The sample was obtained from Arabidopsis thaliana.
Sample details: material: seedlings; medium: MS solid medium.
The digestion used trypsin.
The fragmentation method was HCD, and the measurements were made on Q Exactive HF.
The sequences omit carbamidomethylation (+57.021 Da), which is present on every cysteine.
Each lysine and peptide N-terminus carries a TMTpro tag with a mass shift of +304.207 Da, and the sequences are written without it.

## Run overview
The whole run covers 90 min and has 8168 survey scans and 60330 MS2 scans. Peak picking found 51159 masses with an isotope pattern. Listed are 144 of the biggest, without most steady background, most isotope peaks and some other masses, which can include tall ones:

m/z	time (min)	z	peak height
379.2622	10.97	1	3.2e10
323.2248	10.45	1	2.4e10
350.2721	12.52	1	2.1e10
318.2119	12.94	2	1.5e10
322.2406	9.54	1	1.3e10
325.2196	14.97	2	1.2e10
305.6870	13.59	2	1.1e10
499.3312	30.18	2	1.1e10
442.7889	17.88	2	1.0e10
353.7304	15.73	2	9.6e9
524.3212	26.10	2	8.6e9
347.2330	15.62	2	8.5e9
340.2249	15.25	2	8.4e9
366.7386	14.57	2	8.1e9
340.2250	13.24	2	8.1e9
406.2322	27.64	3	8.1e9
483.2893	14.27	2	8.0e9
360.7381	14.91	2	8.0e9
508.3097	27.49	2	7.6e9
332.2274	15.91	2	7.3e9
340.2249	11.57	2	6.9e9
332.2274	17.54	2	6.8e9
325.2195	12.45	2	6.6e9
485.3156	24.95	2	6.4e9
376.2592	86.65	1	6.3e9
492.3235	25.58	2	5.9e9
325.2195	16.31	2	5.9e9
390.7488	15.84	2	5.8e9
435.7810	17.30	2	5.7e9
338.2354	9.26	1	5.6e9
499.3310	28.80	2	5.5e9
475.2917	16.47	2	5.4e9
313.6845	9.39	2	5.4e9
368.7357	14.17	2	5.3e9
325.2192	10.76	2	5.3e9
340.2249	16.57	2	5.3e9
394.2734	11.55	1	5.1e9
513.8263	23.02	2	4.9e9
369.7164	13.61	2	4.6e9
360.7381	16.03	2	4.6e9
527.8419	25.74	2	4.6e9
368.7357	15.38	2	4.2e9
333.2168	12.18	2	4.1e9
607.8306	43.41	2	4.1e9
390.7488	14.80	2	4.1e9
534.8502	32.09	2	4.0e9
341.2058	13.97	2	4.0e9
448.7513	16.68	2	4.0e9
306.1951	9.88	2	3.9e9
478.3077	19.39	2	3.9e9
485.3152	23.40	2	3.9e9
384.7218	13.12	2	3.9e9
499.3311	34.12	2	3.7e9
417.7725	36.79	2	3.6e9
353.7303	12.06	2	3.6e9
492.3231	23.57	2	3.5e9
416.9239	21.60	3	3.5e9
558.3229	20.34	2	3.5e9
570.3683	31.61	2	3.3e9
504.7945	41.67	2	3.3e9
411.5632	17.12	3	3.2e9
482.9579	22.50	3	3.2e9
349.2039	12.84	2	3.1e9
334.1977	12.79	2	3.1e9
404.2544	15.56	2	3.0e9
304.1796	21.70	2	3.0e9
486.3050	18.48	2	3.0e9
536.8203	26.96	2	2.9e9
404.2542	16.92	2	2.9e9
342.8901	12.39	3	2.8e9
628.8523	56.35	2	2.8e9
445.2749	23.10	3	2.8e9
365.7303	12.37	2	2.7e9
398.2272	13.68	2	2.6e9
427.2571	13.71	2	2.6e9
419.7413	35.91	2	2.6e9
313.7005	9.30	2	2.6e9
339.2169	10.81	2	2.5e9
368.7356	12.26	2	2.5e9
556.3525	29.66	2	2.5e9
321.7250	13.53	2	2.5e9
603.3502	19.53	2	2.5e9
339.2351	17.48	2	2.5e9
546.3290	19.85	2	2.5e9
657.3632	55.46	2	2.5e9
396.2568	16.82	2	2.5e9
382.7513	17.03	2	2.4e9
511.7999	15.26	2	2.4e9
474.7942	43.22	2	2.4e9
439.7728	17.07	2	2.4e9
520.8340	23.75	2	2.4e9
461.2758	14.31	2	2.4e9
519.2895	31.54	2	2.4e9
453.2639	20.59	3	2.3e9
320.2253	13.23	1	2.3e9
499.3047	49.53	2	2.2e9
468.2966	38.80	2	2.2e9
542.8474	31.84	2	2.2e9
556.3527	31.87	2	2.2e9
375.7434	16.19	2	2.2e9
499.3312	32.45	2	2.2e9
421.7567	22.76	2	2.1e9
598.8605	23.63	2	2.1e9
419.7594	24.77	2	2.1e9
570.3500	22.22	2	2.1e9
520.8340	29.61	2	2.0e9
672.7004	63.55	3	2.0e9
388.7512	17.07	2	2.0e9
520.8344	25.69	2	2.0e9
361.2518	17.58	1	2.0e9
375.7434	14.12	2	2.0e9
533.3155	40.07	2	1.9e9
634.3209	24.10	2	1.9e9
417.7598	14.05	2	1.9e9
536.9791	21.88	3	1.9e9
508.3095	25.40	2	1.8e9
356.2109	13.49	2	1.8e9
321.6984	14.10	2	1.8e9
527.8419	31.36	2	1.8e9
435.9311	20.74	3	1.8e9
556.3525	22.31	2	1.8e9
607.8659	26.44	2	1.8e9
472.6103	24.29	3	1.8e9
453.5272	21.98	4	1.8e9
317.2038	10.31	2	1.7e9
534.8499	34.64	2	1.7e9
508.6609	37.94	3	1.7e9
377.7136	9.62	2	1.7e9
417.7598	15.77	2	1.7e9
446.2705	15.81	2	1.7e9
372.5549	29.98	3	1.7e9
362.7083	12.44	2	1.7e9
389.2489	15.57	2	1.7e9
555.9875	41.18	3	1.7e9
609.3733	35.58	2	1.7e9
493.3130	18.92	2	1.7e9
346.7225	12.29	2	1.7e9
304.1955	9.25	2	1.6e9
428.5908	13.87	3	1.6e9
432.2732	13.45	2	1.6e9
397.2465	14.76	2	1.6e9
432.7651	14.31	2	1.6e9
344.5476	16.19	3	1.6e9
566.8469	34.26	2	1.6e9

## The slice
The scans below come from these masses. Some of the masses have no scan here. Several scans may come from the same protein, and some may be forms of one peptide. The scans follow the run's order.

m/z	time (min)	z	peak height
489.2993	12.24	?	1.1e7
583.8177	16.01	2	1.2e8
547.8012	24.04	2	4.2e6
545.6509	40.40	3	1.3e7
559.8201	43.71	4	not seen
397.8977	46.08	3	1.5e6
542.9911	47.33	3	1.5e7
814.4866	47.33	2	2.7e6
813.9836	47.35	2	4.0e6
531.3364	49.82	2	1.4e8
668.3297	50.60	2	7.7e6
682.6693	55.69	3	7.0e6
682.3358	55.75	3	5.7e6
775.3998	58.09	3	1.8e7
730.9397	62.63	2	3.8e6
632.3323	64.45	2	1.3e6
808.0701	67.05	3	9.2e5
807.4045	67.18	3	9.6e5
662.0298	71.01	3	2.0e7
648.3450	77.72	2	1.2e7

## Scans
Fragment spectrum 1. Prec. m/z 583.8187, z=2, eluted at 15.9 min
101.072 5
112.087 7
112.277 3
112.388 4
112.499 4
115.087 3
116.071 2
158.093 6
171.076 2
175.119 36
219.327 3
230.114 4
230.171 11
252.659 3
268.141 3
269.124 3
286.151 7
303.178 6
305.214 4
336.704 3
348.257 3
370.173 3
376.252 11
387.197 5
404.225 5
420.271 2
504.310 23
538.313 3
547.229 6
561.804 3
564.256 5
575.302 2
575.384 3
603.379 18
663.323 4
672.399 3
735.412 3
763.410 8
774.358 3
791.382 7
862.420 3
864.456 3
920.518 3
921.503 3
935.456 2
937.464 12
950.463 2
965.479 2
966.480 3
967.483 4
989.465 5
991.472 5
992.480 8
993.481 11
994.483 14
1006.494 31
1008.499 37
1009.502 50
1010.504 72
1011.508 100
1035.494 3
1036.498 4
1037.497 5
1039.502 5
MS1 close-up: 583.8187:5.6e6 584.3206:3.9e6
First choice: AQVCTQR 99%
From: Proteasome subunit alpha type-1-A (PAF1, P34066) (or a close relative)
Peak labels:
mz,ion
175.119,y1
303.178,y2
404.225,y3
564.256,y4
663.323,y5
791.382,y6
376.252,b1
504.310,b2
603.379,b3
763.410,b4
864.456,b5
158.093,y1-NH3
286.151,y2-NH3
387.197,y3-NH3
547.229,y4-NH3
774.358,y6-NH3
348.257,a1
575.384,a3
735.412,a4
575.302,p-NH3++
101.072,imm Q
112.087,imm R-NH3
305.214,intact tag

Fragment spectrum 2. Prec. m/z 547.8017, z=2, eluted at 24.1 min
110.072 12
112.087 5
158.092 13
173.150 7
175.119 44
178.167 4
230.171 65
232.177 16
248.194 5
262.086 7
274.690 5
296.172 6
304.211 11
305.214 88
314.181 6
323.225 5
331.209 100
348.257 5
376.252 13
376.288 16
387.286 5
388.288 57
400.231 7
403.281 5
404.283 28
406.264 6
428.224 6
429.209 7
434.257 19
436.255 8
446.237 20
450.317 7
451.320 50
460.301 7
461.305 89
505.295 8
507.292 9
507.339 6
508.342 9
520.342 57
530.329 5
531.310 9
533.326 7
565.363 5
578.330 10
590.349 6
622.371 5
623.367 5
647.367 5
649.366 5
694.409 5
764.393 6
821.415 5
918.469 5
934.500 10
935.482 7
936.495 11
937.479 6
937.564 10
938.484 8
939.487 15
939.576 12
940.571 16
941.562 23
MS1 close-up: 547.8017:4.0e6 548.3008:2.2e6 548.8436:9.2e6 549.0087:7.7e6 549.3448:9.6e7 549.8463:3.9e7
First choice: MGRDGVR 80%; else none of these 20%
From: Uncharacterized protein (AXX17_At3g46010, A0A178VJA1), if the peptide is right
Peak labels:
mz,ion
175.119,y1
331.209,y3
446.237,y4
436.255,b1
158.092,y1-NH3
314.181,y3-NH3
428.224,y4-H2O
429.209,y4-NH3
112.087,imm R-NH3
305.214,intact tag

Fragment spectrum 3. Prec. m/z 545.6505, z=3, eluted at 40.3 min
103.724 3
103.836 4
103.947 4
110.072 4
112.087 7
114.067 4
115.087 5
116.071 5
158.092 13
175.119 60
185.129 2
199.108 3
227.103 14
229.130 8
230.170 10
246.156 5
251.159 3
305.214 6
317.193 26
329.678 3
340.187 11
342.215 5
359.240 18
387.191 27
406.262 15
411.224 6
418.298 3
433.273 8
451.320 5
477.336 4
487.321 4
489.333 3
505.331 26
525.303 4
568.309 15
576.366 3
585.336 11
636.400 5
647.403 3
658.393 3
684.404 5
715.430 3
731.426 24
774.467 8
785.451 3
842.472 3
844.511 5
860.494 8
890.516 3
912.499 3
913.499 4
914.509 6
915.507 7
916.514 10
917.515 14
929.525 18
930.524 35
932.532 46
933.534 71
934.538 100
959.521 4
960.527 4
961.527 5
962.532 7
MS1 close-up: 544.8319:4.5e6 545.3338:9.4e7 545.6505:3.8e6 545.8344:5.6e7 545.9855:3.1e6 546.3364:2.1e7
First choice: SHEDLLGGAK 30%; else QNDVVLRM(+15.99)LAR 15%; else none of these 55%
From: hypothetical protein (AT9943_LOCUS2172, A0A7G2DVX9), if the peptide is right
Peak labels (first sequence):
mz,ion
451.320,y1
636.400,y4
329.678,b3++
387.191,b4++
505.331,y2-NH3
110.072,imm H
305.214,intact tag

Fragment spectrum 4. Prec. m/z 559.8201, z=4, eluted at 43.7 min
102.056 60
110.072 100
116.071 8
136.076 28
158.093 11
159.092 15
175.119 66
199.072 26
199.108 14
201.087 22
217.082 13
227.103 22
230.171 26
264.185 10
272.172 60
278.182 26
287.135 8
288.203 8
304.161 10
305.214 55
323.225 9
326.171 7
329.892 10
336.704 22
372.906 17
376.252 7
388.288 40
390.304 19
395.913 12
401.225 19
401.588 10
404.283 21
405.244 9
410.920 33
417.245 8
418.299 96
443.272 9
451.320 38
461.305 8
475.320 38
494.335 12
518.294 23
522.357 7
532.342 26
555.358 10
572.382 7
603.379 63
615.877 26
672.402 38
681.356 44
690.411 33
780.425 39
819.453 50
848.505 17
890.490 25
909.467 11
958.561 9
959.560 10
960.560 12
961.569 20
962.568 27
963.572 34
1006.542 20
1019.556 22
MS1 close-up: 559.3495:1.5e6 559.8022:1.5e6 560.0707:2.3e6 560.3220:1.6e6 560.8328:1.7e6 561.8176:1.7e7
First choice: LHKENPEVYTIER 99%
From: Small ribosomal subunit protein mS75 (GCD1, Q9LVA9)
Peak labels:
mz,ion
175.119,y1
304.161,y2
417.245,y3
518.294,y4
681.356,y5
780.425,y6
909.467,y7
418.299,b1
555.358,b2
278.182,b2++
494.335,b3++
329.892,b3+++
372.906,b4+++
615.877,b5++
410.920,b5+++
443.272,b6+++
158.093,y1-NH3
287.135,y2-NH3
390.304,a1
326.171,int(PEV)
102.056,imm E
110.072,imm H
136.076,imm Y
305.214,intact tag

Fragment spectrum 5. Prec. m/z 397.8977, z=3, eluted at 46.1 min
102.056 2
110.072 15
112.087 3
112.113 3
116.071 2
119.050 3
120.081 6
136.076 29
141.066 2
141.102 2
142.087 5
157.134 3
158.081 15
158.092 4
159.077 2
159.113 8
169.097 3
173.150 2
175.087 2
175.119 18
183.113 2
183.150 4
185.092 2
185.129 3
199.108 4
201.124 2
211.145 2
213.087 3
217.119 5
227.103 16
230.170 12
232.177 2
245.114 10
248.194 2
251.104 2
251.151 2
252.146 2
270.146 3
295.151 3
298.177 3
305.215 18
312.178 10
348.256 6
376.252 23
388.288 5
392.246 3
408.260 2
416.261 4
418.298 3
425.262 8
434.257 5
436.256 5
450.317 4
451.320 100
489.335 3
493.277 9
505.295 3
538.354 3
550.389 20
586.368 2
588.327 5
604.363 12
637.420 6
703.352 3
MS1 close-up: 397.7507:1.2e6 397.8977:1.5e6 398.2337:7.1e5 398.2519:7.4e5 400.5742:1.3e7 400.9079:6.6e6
First choice: ALDYLHR 99%
From: Protein kinase superfamily protein (At4g24100, A0A1P8B4A5)
Peak labels:
mz,ion
175.119,y1
312.178,y2
425.262,y3
588.327,y4
703.352,y5
376.252,b1
489.335,b2
604.363,b3
158.092,y1-NH3
295.151,y2-NH3
348.256,a1
110.072,imm H
112.087,imm R-NH3
136.076,imm Y
305.215,intact tag

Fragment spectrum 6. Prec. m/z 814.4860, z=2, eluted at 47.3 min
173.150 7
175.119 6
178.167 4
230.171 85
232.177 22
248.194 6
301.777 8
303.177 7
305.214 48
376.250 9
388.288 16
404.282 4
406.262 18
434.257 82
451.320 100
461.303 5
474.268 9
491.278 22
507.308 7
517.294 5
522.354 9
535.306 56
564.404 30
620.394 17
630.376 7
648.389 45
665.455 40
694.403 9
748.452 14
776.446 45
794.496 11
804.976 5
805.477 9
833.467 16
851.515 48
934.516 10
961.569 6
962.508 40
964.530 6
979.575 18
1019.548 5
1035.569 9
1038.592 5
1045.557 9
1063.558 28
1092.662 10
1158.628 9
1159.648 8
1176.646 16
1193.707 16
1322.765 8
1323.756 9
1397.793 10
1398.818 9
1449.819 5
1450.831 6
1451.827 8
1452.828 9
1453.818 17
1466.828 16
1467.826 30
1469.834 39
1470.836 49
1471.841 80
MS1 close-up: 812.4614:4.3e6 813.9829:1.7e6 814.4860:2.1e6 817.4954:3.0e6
First choice: ETLQGETLK selected as M+1 99%
From: Proteasome subunit alpha type-1-A (PAF1, P34066) (or a close relative)
Peak labels:
mz,ion
451.320,y1
564.404,y2
665.455,y3
794.496,y4
851.515,y5
979.575,y6
1092.662,y7
1193.707,y8
434.257,b1
535.306,b2
648.389,b3
776.446,b4
833.467,b5
962.508,b6
1063.558,b7
1176.646,b8
961.569,y6-H2O
517.294,b2-H2O
630.376,b3-H2O
1045.557,b7-H2O
1158.628,b8-H2O
406.262,a1
507.308,a2
620.394,a3
748.452,a4
934.516,a6
1035.569,a7
804.976,p-H2O++
805.477,p-NH3++
305.214,intact tag

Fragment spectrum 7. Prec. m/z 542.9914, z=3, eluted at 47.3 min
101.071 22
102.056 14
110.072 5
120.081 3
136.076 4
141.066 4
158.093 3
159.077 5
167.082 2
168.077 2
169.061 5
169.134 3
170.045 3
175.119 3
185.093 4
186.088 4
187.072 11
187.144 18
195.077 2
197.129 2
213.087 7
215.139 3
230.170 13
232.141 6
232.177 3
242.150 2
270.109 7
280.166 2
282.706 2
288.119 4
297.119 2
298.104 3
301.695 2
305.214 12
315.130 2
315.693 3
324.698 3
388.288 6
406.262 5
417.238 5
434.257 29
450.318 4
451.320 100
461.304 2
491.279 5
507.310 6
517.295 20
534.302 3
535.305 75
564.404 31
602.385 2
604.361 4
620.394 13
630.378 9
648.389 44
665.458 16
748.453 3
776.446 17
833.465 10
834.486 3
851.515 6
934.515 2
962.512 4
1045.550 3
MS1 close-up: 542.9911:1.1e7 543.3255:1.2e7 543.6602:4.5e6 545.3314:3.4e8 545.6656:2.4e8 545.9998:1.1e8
First choice: ETLQGETLK 99%
From: Proteasome subunit alpha type-1-A (PAF1, P34066) (or a close relative)
Peak labels:
mz,ion
451.320,y1
564.404,y2
282.706,y2++
665.458,y3
851.515,y5
434.257,b1
535.305,b2
648.389,b3
776.446,b4
833.465,b5
962.512,b6
834.486,y5-NH3
517.295,b2-H2O
630.378,b3-H2O
1045.550,b7-H2O
406.262,a1
507.310,a2
620.394,a3
748.453,a4
934.515,a6
158.093,int(QG-CO)
159.077,int(GE-CO)
169.061,int(GE-H2O)
186.088,int(QG)
187.072,int(GE)
187.144,int(TL-CO)
197.129,int(TL-H2O)
215.139,int(TL)
242.150,int(LQ)
270.109,int(GET-H2O)
288.119,int(GET)
297.119,int(QGE-H2O)
315.130,int(QGE)
101.071,imm Q
102.056,imm E
305.214,intact tag

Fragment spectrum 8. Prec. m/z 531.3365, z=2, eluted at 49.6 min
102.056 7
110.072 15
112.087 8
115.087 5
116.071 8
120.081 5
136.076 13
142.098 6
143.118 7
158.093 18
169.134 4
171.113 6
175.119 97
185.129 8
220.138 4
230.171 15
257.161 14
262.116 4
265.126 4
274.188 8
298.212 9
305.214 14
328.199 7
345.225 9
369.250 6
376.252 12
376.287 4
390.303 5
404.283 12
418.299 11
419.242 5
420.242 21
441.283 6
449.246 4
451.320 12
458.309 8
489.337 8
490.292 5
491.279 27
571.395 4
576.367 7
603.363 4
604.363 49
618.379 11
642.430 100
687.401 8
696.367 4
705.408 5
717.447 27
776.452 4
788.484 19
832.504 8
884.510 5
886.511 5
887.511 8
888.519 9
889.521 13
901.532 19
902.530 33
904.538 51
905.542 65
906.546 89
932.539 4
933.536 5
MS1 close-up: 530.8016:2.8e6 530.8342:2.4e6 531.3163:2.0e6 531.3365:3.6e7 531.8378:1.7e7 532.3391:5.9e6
First choice: DAILAVR 90%
From: Proteasome subunit alpha type-1-A (PAF1, P34066)
Peak labels:
mz,ion
175.119,y1
274.188,y2
345.225,y3
458.309,y4
571.395,y5
642.430,y6
420.242,b1
491.279,b2
604.363,b3
717.447,b4
788.484,b5
158.093,y1-NH3
257.161,y2-NH3
328.199,y3-NH3
441.283,y4-NH3
576.367,a3
143.118,int(AV-CO)
171.113,int(AV)
185.129,int(AI)
298.212,int(AIL)
369.250,int(AILA)
112.087,imm R-NH3
305.214,intact tag

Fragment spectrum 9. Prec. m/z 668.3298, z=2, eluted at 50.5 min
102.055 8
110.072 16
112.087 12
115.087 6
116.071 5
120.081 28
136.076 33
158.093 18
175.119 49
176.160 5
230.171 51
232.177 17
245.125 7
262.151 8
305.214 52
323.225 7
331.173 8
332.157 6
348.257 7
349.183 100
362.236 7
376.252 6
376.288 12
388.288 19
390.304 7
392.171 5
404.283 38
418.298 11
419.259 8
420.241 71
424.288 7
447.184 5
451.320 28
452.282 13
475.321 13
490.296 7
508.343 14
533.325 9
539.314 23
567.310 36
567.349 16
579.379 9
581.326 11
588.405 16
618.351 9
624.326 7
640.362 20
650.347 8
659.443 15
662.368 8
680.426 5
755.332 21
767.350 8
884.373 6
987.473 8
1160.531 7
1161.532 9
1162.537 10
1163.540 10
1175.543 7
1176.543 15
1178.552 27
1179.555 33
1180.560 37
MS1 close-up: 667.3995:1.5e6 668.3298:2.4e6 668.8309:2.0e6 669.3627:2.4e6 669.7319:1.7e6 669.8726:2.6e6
First choice: FESFGDSSR 99%
From: Proteasome subunit alpha type-1-A (PAF1, P34066)
Peak labels:
mz,ion
175.119,y1
262.151,y2
349.183,y3
755.332,y7
884.373,y8
452.282,b1
581.326,b2
987.473,b6
1161.532,b8
158.093,y1-NH3
245.125,y2-NH3
331.173,y3-H2O
332.157,y3-NH3
447.184,y4-NH3
650.347,b3-H2O
424.288,a1
640.362,a3
102.055,imm E
112.087,imm R-NH3
120.081,imm F
305.214,intact tag
1162.537,b8 isotope
1163.540,b8 2nd isotope

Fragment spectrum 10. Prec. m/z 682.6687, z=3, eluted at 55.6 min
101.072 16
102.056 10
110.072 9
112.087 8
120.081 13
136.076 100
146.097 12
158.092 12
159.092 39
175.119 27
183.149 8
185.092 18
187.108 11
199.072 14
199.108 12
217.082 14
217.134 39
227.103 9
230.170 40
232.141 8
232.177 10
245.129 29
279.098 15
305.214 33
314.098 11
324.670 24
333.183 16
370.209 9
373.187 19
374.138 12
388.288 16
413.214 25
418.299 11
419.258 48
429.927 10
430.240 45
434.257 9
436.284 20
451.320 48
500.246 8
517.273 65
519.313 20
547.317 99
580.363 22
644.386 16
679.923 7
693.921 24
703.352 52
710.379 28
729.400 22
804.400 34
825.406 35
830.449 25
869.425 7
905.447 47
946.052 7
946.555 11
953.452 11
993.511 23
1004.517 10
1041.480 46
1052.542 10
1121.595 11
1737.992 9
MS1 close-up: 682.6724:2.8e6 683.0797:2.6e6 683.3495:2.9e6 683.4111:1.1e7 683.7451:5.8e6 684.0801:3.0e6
First choice: NQYDTDVTTWSPTGR selected as M+1 99%
From: Proteasome subunit alpha type-1-A (PAF1, P34066) (or a close relative)
Peak labels:
mz,ion
175.119,y1
232.141,y2
430.240,y4
517.273,y5
703.352,y6
804.400,y7
905.447,y8
1004.517,y9
419.258,b1
547.317,b2
710.379,b3
825.406,b4
1041.480,b6
158.092,y1-NH3
413.214,y4-NH3
500.246,y5-NH3
185.092,int(SP)
199.072,int(DT-H2O)
199.108,int(PT)
217.082,int(DT)
279.098,int(YD)
101.072,imm Q
112.087,imm R-NH3
136.076,imm Y
159.092,imm W
305.214,intact tag

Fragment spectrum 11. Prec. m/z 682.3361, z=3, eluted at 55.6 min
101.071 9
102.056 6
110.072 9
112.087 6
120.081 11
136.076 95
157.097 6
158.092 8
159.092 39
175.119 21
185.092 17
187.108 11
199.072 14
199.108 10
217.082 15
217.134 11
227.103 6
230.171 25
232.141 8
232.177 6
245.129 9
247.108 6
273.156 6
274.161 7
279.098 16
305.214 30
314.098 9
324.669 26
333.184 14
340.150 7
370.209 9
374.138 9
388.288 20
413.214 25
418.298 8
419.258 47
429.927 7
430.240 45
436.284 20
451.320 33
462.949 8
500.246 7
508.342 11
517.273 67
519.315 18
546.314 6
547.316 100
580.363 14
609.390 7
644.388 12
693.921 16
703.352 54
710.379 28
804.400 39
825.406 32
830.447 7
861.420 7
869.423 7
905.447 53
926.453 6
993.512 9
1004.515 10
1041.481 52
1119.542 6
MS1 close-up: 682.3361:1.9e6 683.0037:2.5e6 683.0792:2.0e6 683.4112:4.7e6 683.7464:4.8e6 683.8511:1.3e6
First choice: NQYDTDVTTWSPTGR 99%
From: Proteasome subunit alpha type-1-A (PAF1, P34066) (or a close relative)
Peak labels:
mz,ion
175.119,y1
232.141,y2
430.240,y4
517.273,y5
703.352,y6
804.400,y7
905.447,y8
1004.515,y9
1119.542,y10
419.258,b1
547.316,b2
710.379,b3
825.406,b4
926.453,b5
1041.481,b6
158.092,y1-NH3
413.214,y4-NH3
500.246,y5-NH3
157.097,int(SP-CO)
185.092,int(SP)
199.072,int(DT-H2O)
199.108,int(PT)
217.082,int(DT)
279.098,int(YD)
101.071,imm Q
112.087,imm R-NH3
136.076,imm Y
159.092,imm W
305.214,intact tag

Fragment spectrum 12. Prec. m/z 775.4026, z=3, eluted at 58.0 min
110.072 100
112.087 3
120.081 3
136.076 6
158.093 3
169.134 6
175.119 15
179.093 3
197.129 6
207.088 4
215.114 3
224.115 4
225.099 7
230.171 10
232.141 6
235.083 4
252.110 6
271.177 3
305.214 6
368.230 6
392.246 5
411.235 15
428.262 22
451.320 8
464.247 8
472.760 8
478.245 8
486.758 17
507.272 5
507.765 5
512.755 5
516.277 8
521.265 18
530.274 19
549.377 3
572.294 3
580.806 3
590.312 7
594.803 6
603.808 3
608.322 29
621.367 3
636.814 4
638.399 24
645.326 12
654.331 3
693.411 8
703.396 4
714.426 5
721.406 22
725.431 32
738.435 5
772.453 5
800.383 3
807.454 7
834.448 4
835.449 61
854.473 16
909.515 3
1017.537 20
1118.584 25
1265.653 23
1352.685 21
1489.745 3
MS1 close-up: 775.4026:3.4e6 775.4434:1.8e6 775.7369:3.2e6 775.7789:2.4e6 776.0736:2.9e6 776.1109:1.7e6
First choice: SESINHSFTYESPLPVGR 99%
From: Proteasome subunit alpha type-1-A (PAF1, P34066) (or a close relative)
Peak labels:
mz,ion
175.119,y1
232.141,y2
428.262,y4
271.177,y5++
638.399,y6
725.431,y7
854.473,y8
1017.537,y9
1118.584,y10
1265.653,y11
1352.685,y12
1489.745,y13
392.246,b1
608.322,b3
721.406,b4
835.449,b5
486.758,b6++
530.274,b7++
603.808,b8++
654.331,b9++
800.383,b11++
158.093,y1-NH3
215.114,y2-NH3
411.235,y4-NH3
621.367,y6-NH3
590.312,b3-H2O
703.396,b4-H2O
478.245,b6-NH3++
521.265,b7-H2O++
594.803,b8-H2O++
645.326,b9-H2O++
693.411,a4
807.454,a5
169.134,int(PV-CO)
197.129,int(PV)
207.088,int(HS-H2O)
224.115,int(NH-CO)
225.099,int(HS)
252.110,int(NH)
110.072,imm H
112.087,imm R-NH3
120.081,imm F
136.076,imm Y
305.214,intact tag

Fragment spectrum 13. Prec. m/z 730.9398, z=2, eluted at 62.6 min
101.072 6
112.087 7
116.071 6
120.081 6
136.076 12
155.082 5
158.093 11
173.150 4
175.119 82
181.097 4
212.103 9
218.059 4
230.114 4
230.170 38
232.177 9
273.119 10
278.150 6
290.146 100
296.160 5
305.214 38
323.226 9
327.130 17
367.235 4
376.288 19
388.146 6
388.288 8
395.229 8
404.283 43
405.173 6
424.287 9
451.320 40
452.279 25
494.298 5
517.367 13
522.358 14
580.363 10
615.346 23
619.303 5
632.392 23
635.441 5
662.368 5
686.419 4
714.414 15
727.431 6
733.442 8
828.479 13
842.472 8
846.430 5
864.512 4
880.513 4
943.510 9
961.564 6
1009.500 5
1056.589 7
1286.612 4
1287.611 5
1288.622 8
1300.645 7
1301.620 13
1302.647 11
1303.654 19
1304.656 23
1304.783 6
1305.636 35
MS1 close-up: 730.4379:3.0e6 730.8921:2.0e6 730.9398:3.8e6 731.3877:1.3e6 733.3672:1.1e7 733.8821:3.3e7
First choice: VIDTFEK selected as M+1 99%
From: Proteasome subunit alpha type-1-A (PAF1, P34066) (or a close relative)
Peak labels:
mz,ion
451.320,y1
580.363,y2
727.431,y3
828.479,y4
943.510,y5
1056.589,y6
404.283,b1
517.367,b2
632.392,b3
733.442,b4
880.513,b5
376.288,a1
120.081,imm F
305.214,intact tag

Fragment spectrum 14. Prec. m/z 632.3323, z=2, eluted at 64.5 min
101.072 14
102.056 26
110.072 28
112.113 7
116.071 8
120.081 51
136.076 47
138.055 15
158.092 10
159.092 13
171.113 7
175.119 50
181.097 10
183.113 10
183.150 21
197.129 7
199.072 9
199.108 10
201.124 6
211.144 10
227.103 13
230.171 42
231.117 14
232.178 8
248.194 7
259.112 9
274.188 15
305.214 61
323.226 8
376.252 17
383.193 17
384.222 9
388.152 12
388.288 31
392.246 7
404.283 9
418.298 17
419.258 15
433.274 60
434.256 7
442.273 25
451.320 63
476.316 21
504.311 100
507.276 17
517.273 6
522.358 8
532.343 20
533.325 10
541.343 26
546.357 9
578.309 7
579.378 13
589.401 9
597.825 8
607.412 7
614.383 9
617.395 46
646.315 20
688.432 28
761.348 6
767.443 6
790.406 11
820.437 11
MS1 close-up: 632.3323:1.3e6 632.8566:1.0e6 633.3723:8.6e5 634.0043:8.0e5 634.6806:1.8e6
First choice: no peptide assigned

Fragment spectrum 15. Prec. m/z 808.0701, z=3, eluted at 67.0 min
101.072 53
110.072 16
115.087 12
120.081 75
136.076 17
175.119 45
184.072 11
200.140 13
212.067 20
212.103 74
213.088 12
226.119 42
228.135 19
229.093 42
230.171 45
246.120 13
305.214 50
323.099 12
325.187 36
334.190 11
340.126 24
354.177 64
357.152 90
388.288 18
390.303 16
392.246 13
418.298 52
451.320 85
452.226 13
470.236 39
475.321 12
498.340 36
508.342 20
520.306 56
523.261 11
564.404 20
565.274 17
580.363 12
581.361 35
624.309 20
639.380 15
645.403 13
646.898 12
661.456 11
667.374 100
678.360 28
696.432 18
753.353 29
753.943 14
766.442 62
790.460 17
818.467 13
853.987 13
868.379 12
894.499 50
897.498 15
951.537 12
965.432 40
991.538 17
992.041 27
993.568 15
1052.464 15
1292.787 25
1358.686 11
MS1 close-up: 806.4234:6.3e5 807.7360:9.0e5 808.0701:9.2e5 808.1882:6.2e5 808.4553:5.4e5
First choice: SQFVQVFNNSPDETAYNR selected as M+2 95%
From: hypothetical protein (AT9943_LOCUS409, A0A7G2DNP8)
Peak labels:
mz,ion
175.119,y1
452.226,y3
523.261,y4
624.309,y5
753.353,y6
868.379,y7
965.432,y8
1052.464,y9
392.246,b1
520.306,b2
667.374,b3
766.442,b4
894.499,b5
993.568,b6
639.380,a3
101.072,imm Q
120.081,imm F
136.076,imm Y
305.214,intact tag

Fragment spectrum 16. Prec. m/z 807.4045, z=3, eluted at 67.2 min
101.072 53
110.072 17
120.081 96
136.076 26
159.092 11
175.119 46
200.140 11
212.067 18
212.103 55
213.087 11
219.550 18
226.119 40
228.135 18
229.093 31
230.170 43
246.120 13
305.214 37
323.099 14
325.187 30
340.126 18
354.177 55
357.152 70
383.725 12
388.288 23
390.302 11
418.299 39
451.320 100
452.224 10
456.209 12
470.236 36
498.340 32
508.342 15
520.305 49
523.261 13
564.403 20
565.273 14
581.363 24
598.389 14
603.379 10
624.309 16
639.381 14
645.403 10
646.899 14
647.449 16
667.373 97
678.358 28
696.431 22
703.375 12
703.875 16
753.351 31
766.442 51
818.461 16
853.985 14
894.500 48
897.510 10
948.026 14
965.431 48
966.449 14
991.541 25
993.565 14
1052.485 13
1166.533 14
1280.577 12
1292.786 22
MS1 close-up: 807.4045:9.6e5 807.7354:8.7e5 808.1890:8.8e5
First choice: SQFVQVFNNSPDETAYNR 90%
From: hypothetical protein (AT9943_LOCUS409, A0A7G2DNP8)
Peak labels:
mz,ion
175.119,y1
452.224,y3
523.261,y4
624.309,y5
753.351,y6
965.431,y8
520.305,b2
667.373,b3
766.442,b4
894.500,b5
993.565,b6
639.381,a3
101.072,imm Q
120.081,imm F
136.076,imm Y
305.214,intact tag

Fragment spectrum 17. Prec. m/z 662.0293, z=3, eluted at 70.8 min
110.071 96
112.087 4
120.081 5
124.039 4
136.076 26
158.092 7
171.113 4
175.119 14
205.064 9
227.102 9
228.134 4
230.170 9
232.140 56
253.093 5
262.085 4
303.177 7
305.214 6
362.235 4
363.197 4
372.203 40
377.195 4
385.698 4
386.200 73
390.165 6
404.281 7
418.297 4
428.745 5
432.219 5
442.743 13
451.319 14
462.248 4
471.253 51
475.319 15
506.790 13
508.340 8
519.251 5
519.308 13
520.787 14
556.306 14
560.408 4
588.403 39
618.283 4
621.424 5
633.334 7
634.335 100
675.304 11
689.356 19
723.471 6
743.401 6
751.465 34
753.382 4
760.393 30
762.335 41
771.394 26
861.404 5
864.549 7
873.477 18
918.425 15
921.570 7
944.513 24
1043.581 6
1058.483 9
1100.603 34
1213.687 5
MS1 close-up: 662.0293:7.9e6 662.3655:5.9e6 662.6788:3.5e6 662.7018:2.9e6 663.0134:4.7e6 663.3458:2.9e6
First choice: VDDHIGVAIAGLTADGR 99%
From: Proteasome subunit alpha type-1-A (PAF1, P34066) (or a close relative)
Peak labels:
mz,ion
175.119,y1
232.140,y2
519.251,y5
689.356,y7
760.393,y8
873.477,y9
944.513,y10
1043.581,y11
1100.603,y12
1213.687,y13
404.281,b1
519.308,b2
634.335,b3
771.394,b4
386.200,b4++
442.743,b5++
471.253,b6++
520.787,b7++
556.306,b8++
158.092,y1-NH3
753.382,b4-H2O
377.195,b4-H2O++
462.248,b6-H2O++
743.401,a4
171.113,int(IG)
228.134,int(GVA)
253.093,int(DH)
110.071,imm H
112.087,imm R-NH3
305.214,intact tag
Probably co-isolated: GLLYLGM(+15.99)GVSGGEEGAR (3+), giving y3 303.177, y4 432.219, b2 475.319, b3 588.403, y6 618.283, y7 675.304, b4 751.465, y8 762.335, y9 861.404, b5 864.549, y10 918.425, b6 921.570

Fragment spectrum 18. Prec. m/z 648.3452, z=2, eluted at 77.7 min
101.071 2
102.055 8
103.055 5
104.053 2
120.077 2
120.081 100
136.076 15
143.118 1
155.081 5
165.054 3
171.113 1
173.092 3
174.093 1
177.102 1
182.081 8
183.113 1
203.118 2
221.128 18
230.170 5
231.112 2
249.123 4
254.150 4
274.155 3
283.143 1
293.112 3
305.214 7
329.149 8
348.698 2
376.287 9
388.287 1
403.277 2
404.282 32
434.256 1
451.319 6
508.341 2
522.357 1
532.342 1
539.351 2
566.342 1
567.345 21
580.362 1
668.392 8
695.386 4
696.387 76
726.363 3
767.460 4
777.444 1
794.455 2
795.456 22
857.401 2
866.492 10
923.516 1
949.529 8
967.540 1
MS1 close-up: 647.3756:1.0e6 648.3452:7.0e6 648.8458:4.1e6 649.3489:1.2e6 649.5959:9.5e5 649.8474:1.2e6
First choice: no reliable match

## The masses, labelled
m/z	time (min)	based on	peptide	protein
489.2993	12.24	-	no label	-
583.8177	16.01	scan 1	AQVCTQR	PAF1 (or a close relative)
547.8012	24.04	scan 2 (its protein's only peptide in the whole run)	MGRDGVR (uncertain)	Uncharacterized protein (A0A178VJA1), if the peptide is right (rests on one peptide)
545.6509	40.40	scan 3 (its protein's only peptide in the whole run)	SHEDLLGGAK (only a guess)	hypothetical protein (A0A7G2DVX9), if the peptide is right (rests on one peptide)
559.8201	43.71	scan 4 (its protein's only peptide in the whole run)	LHKENPEVYTIER	GCD1 (rests on one peptide)
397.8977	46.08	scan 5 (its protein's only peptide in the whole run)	ALDYLHR	Protein kinase superfamily protein (A0A1P8B4A5) (rests on one peptide)
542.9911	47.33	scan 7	ETLQGETLK	PAF1 (or a close relative)
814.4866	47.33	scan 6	ETLQGETLK selected as M+1	PAF1 (or a close relative)
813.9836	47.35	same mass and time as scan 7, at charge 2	ETLQGETLK	PAF1 (or a close relative)
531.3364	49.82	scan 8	DAILAVR	PAF1
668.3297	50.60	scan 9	FESFGDSSR	PAF1
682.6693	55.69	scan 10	NQYDTDVTTWSPTGR selected as M+1	PAF1 (or a close relative)
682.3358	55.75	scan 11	NQYDTDVTTWSPTGR	PAF1 (or a close relative)
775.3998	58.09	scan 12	SESINHSFTYESPLPVGR	PAF1 (or a close relative)
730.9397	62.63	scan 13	VIDTFEK selected as M+1	PAF1 (or a close relative)
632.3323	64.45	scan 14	no label	-
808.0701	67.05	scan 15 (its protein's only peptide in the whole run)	SQFVQVFNNSPDETAYNR selected as M+2	hypothetical protein (A0A7G2DNP8) (rests on one peptide)
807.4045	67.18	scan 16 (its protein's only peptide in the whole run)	SQFVQVFNNSPDETAYNR	hypothetical protein (A0A7G2DNP8) (rests on one peptide)
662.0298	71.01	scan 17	VDDHIGVAIAGLTADGR	PAF1 (or a close relative)
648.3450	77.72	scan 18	no label	-

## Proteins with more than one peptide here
- Scans 1, 6, 7, 8, 9, 10, 11, 12, 13 and 17: 8 peptides of Proteasome subunit alpha type-1-A (PAF1, P34066). These scans cover residues 4-18, 66-82, 90-107, 116-122, 176-184, 190-205 and 231-237 of its 278 residues. 6 of the peptides could also come from a close relative.